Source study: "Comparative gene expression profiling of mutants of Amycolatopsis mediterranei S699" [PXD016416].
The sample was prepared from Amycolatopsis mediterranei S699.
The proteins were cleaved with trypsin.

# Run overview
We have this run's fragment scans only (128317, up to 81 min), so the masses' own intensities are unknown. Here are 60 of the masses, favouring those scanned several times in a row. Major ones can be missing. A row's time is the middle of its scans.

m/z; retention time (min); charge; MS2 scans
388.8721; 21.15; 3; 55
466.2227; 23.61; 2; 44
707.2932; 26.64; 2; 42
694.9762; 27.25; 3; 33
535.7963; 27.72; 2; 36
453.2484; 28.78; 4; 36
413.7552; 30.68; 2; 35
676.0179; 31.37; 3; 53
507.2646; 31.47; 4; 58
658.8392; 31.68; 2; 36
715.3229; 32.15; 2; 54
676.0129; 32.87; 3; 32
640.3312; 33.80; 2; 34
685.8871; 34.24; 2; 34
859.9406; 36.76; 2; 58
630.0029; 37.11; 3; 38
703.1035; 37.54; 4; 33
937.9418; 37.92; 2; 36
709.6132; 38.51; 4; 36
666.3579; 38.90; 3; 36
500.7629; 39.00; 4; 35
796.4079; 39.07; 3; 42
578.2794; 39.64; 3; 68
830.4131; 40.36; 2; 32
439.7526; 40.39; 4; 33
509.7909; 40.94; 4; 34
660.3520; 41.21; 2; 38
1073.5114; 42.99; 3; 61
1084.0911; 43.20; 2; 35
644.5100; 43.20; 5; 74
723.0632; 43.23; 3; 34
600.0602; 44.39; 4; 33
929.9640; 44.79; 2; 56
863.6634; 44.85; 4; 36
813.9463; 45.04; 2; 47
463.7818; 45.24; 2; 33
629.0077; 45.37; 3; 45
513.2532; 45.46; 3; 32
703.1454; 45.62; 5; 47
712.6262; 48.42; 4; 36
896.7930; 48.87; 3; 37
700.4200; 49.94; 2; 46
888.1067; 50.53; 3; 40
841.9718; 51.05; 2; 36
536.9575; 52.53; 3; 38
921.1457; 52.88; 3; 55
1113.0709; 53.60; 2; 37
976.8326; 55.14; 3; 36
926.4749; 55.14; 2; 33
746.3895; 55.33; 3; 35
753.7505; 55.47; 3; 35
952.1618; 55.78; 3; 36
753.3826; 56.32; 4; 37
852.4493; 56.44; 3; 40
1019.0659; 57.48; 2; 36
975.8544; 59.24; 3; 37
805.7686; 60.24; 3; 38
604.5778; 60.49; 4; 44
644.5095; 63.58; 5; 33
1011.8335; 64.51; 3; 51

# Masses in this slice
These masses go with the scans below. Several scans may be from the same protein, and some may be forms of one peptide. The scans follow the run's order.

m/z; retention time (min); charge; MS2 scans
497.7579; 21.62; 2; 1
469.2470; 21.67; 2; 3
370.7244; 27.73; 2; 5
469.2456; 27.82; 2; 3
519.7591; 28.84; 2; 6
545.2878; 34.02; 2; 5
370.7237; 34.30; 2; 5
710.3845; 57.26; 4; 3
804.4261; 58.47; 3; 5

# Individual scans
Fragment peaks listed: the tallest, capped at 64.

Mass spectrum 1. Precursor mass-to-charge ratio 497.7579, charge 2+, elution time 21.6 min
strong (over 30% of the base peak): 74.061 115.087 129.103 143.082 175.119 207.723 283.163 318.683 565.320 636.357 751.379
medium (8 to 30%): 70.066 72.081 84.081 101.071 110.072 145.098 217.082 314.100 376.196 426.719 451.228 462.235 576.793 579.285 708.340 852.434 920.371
Top candidate: AATDAPH(+57.02)VR - 70%; other - 30%
Protein: AB hydrolase-1 domain-containing protein (RAM_16570, A0A9R0NW96), if the peptide is right
Labelled peaks: 70.066: P immonium, 72.081: V immonium, 74.061: T immonium, 110.072: H immonium, 115.087: a2+, 143.082: b2+, 175.119: y1+, 217.082: internal-TD, 283.163: y4++, 318.683: y5++, 376.196: y6++, 426.719: y7++, 462.235: y8++, 565.320: y4+, 636.357: y5+, 751.379: y6+, 852.434: y7+

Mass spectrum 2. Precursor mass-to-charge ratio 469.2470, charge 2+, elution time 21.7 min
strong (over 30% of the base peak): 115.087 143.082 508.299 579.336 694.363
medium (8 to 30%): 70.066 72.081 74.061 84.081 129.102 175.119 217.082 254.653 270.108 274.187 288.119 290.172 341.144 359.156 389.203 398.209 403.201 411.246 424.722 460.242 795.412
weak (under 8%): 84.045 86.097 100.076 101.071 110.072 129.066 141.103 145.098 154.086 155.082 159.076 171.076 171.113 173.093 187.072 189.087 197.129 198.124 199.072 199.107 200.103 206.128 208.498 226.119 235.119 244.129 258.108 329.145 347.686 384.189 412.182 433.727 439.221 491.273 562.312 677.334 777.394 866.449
Top candidate: AATDAPHVR - 99%
Protein: AB hydrolase-1 domain-containing protein (RAM_16570, A0A9R0NW96)
Labelled peaks: 70.066: P immonium, 72.081: V immonium, 74.061: T immonium, 110.072: H immonium, 115.087: a2+, 143.082: b2+, 145.098: internal-AT-CO, 155.082: internal-AT-H2O, 159.076: internal-DA-CO, 173.093: internal-AT, 175.119: y1+, 187.072: internal-DA, 189.087: internal-TD-CO, 199.072: internal-TD-H2O, 217.082: internal-TD, 226.119: b3-H2O+, 235.119: internal-PH, 244.129: b3+, 254.653: y4++, 270.108: internal-ATD-H2O, 274.187: y2+, 288.119: internal-ATD, 290.172: y5++, 341.144: b4-H2O+, 347.686: y6++, 359.156: b4+, 389.203: y7-H2O++, 398.209: y7++, 411.246: y3+, 412.182: b5-H2O+, 424.722: y8-H2O++, 433.727: y8++, 460.242: prec-H2O++, 491.273: y4-NH3+, 508.299: y4+, 562.312: y5-NH3+, 579.336: y5+, 677.334: y6-NH3+, 694.363: y6+, 777.394: y7-H2O+, 795.412: y7+, 866.449: y8+

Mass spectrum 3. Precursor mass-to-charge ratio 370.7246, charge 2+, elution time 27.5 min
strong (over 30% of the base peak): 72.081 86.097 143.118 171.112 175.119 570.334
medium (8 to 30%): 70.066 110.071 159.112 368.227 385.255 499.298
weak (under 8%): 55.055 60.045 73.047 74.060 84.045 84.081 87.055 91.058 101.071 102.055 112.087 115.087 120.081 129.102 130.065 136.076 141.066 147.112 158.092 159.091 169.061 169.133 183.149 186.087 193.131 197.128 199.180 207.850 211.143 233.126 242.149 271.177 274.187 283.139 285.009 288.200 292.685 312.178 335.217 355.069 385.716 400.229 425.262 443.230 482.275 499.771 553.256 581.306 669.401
Top candidate: AVANPLR - 99%
Protein: AB hydrolase-1 domain-containing protein (RAM_16570, A0A9R0NW96)
Labelled peaks: 70.066: P immonium, 72.081: V immonium, 86.097: L/I immonium, 87.055: N immonium, 112.087: R-NH3 immonium, 143.118: a2+, 158.092: y1-NH3+, 171.112: b2+, 175.119: y1+, 183.149: internal-PL-CO, 186.087: internal-AN, 211.143: internal-PL, 242.149: b3+, 271.177: y2-NH3+, 283.139: internal-ANP, 288.200: y2+, 368.227: y3-NH3+, 385.255: y3+, 482.275: y4-NH3+, 499.298: y4+, 570.334: y5+, 669.401: y6+

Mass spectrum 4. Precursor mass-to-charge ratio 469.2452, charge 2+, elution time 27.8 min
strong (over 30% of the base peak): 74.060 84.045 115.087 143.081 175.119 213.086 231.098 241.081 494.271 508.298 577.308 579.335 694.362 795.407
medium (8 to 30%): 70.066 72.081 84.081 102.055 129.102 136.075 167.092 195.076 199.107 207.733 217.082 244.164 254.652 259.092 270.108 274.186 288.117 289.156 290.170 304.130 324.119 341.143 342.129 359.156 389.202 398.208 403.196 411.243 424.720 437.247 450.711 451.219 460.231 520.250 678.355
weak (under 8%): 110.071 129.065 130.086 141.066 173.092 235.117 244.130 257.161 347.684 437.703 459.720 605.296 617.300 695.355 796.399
The same precursor as scan 2, but 6 min later. The peaks in common include scan 2's y4+, y4++, y5+, y5++, y6+, y6++, y7+ and y7++.
Top candidate: AATDAPHVR - 99%
Protein: AB hydrolase-1 domain-containing protein (RAM_16570, A0A9R0NW96)
Labelled peaks: 70.066: P immonium, 72.081: V immonium, 74.060: T immonium, 110.071: H immonium, 115.087: a2+, 143.081: b2+, 173.092: internal-AT, 175.119: y1+, 217.082: internal-TD, 235.117: internal-PH, 244.130: b3+, 254.652: y4++, 257.161: y2-NH3+, 270.108: internal-ATD-H2O, 274.186: y2+, 288.117: internal-ATD, 290.170: y5++, 341.143: b4-H2O+, 347.684: y6++, 359.156: b4+, 389.202: y7-H2O++, 398.208: y7++, 411.243: y3+, 424.720: y8-H2O++, 508.298: y4+, 579.335: y5+, 694.362: y6+, 795.407: y7+

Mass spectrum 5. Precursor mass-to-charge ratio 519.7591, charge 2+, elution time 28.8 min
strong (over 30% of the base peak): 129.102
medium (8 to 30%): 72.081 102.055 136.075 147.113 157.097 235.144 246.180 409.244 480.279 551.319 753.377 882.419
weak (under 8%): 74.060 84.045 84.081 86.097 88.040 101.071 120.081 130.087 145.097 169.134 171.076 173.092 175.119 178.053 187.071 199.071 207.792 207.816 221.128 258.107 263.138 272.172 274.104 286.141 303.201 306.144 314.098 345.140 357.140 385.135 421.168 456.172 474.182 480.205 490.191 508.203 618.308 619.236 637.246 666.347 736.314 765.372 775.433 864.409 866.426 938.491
Top candidate: GVESDAAYVK - 99%
Protein: AB hydrolase-1 domain-containing protein (RAM_16570, A0A9R0NW96)
Labelled peaks: 72.081: V immonium, 84.045: E-H2O immonium, 84.081: K-NH3 immonium, 88.040: D immonium, 102.055: E immonium, 129.102: a2+, 130.087: y1-NH3+, 136.075: Y immonium, 147.113: y1+, 157.097: b2+, 187.071: internal-DA, 235.144: internal-YV-CO, 246.180: y2+, 258.107: internal-DAA, 263.138: internal-YV, 274.104: internal-SDA, 286.141: b3+, 306.144: internal-AAY, 345.140: internal-SDAA, 409.244: y3+, 421.168: internal-DAAY, 480.279: y4+, 551.319: y5+, 666.347: y6+, 753.377: y7+, 864.409: y8-H2O+, 882.419: y8+

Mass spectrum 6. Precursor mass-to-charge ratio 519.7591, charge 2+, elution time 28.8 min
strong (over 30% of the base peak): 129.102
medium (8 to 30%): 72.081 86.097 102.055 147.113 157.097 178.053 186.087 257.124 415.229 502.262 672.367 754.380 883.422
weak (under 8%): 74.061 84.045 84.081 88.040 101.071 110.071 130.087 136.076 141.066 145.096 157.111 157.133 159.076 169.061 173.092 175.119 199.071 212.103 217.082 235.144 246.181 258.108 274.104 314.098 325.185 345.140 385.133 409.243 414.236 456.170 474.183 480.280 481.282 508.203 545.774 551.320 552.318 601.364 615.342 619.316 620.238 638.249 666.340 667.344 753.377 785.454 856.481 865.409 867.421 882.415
Same precursor as scan 5 and at about the same time. Shared peaks include scan 5's y1+, y2+, y3+, y4+, y5+, y6+, y7+ and y8+.
Top candidate: GVESDAAYVK - 99%
Protein: AB hydrolase-1 domain-containing protein (RAM_16570, A0A9R0NW96)
Labelled peaks: 72.081: V immonium, 84.045: E-H2O immonium, 84.081: K-NH3 immonium, 88.040: D immonium, 102.055: E immonium, 129.102: a2+, 130.087: y1-NH3+, 136.076: Y immonium, 147.113: y1+, 157.097: b2+, 199.071: internal-ES-H2O, 217.082: internal-ES, 246.181: y2+, 258.108: internal-DAA, 274.104: internal-SDA, 345.140: internal-SDAA, 409.243: y3+, 480.280: y4+, 551.320: y5+, 666.340: y6+, 753.377: y7+, 882.415: y8+

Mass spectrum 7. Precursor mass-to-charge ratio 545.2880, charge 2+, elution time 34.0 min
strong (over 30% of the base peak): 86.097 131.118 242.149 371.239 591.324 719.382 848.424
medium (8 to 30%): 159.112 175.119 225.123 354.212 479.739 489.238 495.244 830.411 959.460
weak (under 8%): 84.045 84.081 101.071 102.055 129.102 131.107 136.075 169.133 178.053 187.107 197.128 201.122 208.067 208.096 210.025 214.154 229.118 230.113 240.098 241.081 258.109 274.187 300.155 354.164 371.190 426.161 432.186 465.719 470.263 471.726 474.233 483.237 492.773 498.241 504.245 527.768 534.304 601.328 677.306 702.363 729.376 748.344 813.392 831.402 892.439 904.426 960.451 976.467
Top candidate: LQEQGYPVR - 99%
Protein: AB hydrolase-1 domain-containing protein (RAM_16570, A0A9R0NW96)
Labelled peaks: 84.045: E-H2O immonium, 86.097: L/I immonium, 101.071: Q immonium, 102.055: E immonium, 136.075: Y immonium, 169.133: internal-PV-CO, 175.119: y1+, 197.128: internal-PV, 214.154: a2+, 225.123: b2-NH3+, 230.113: internal-QE-CO, 240.098: internal-QE-H2O, 242.149: b2+, 258.109: internal-QE, 274.187: y2+, 354.164: b3-NH3+, 354.212: y3-NH3+, 371.190: b3+, 371.239: y3+, 479.739: y8-H2O++, 534.304: y4+, 591.324: y5+, 719.382: y6+, 830.411: y7-H2O+, 831.402: y7-NH3+, 848.424: y7+, 959.460: y8-NH3+

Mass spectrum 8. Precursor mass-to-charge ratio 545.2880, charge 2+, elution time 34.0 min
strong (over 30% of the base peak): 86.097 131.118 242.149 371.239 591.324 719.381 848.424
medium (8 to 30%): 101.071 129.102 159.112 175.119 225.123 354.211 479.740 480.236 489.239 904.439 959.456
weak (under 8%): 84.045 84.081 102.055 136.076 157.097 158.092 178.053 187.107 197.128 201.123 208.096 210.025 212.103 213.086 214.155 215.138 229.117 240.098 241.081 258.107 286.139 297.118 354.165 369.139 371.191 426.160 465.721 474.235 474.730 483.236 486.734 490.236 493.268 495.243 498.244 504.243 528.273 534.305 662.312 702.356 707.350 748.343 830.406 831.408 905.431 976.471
Same precursor as scan 7 and at about the same time. Shared peaks include scan 7's b2+, b3+, y1+, y3+, y4+, y5+, y6+ and y7+.
Top candidate: LQEQGYPVR - 99%
Protein: AB hydrolase-1 domain-containing protein (RAM_16570, A0A9R0NW96)
Labelled peaks: 84.045: E-H2O immonium, 86.097: L/I immonium, 101.071: Q immonium, 102.055: E immonium, 136.076: Y immonium, 158.092: y1-NH3+, 175.119: y1+, 197.128: internal-PV, 214.155: a2+, 225.123: b2-NH3+, 240.098: internal-QE-H2O, 242.149: b2+, 258.107: internal-QE, 354.165: b3-NH3+, 354.211: y3-NH3+, 371.191: b3+, 371.239: y3+, 479.740: y8-H2O++, 480.236: y8-NH3++, 534.305: y4+, 591.324: y5+, 702.356: y6-NH3+, 719.381: y6+, 830.406: y7-H2O+, 831.408: y7-H2O+ iso1, 848.424: y7+, 959.456: y8-NH3+

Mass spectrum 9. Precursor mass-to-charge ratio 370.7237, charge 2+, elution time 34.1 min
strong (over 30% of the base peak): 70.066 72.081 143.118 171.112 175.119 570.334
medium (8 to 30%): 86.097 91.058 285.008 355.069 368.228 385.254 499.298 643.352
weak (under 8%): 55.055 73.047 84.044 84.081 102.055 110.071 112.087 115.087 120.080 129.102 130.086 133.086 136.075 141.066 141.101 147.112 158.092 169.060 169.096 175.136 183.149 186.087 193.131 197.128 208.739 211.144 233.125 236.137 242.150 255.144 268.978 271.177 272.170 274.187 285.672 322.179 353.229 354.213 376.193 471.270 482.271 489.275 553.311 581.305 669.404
The same precursor as scan 3, but 7 min later. Shared peaks include scan 3's b2+, b3+, y1+, y3+, y4+, y5+ and y6+.
Top candidate: AVANPLR - 98%
Protein: AB hydrolase-1 domain-containing protein (RAM_16570, A0A9R0NW96)
Labelled peaks: 70.066: P immonium, 72.081: V immonium, 86.097: L/I immonium, 112.087: R-NH3 immonium, 143.118: a2+, 158.092: y1-NH3+, 171.112: b2+, 175.119: y1+, 183.149: internal-PL-CO, 186.087: internal-AN, 211.144: internal-PL, 242.150: b3+, 271.177: y2-NH3+, 285.672: y5++, 368.228: y3-NH3+, 385.254: y3+, 482.271: y4-NH3+, 499.298: y4+, 553.311: y5-NH3+, 570.334: y5+, 669.404: y6+

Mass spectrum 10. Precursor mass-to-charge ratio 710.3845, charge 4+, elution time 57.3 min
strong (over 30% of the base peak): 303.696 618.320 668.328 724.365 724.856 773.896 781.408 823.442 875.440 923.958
Top candidate: RIDASHAVAVSQPDVVAEVILAAAAHVE - 60%; other - 40%
Protein: AB hydrolase-1 domain-containing protein (RAM_16570, A0A9R0NW96), if the peptide is right
Labelled peaks: 618.320: b12++, 668.328: y7+, 724.365: b14++, 773.896: b15++, 781.408: y8+, 823.442: b16++

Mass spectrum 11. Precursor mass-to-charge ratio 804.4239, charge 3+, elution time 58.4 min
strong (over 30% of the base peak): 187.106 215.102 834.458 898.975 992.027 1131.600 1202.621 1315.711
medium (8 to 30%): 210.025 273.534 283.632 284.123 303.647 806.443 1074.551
Top candidate: DVVDSVEGPVVLAGHSYGGALITR - 90%
Protein: AB hydrolase-1 domain-containing protein (RAM_16570, A0A9R0NW96)
Labelled peaks: 187.106: a2+, 215.102: b2+, 284.123: internal-EGP, 834.458: y17++, 898.975: y18++, 992.027: y20++, 1074.551: y10+, 1131.600: y11+, 1202.621: y12+, 1315.711: y13+

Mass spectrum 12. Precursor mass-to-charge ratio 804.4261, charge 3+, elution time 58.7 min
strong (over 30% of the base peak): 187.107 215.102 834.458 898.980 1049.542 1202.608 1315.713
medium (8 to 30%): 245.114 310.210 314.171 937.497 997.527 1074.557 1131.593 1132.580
Same precursor as scan 11 and at about the same time. Recurring here: scan 11's b2+, y10+, y11+, y12+, y13+, y17++ and y18++.
Top candidate: DVVDSVEGPVVLAGHSYGGALITR - 90%
Protein: AB hydrolase-1 domain-containing protein (RAM_16570, A0A9R0NW96)
Labelled peaks: 187.107: a2+, 215.102: b2+, 314.171: b3+, 834.458: y17++, 898.980: y18++, 937.497: y9+, 1049.542: y21++, 1074.557: y10+, 1131.593: y11+, 1202.608: y12+, 1315.713: y13+

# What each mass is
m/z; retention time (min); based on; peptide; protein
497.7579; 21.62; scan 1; AATDAPH(+57.02)VR (uncertain); AB hydrolase-1 domain-containing protein (A0A9R0NW96), if the peptide is right
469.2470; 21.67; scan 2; AATDAPHVR; AB hydrolase-1 domain-containing protein (A0A9R0NW96)
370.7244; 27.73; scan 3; AVANPLR; AB hydrolase-1 domain-containing protein (A0A9R0NW96)
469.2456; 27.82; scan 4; AATDAPHVR; AB hydrolase-1 domain-containing protein (A0A9R0NW96)
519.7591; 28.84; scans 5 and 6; GVESDAAYVK; AB hydrolase-1 domain-containing protein (A0A9R0NW96)
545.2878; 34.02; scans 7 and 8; LQEQGYPVR; AB hydrolase-1 domain-containing protein (A0A9R0NW96)
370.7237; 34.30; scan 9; AVANPLR; AB hydrolase-1 domain-containing protein (A0A9R0NW96)
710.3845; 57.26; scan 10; RIDASHAVAVSQPDVVAEVILAAAAHVE (uncertain); AB hydrolase-1 domain-containing protein (A0A9R0NW96), if the peptide is right
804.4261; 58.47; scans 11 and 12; DVVDSVEGPVVLAGHSYGGALITR; AB hydrolase-1 domain-containing protein (A0A9R0NW96)

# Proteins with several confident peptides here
- Scans 2, 3, 4, 5, 6, 7, 8, 9, 11 and 12: 5 peptides of AB hydrolase-1 domain-containing protein (RAM_16570, A0A9R0NW96). These scans cover residues 26-84 of its 234 residues. Scans 1 and 10 may belong here too.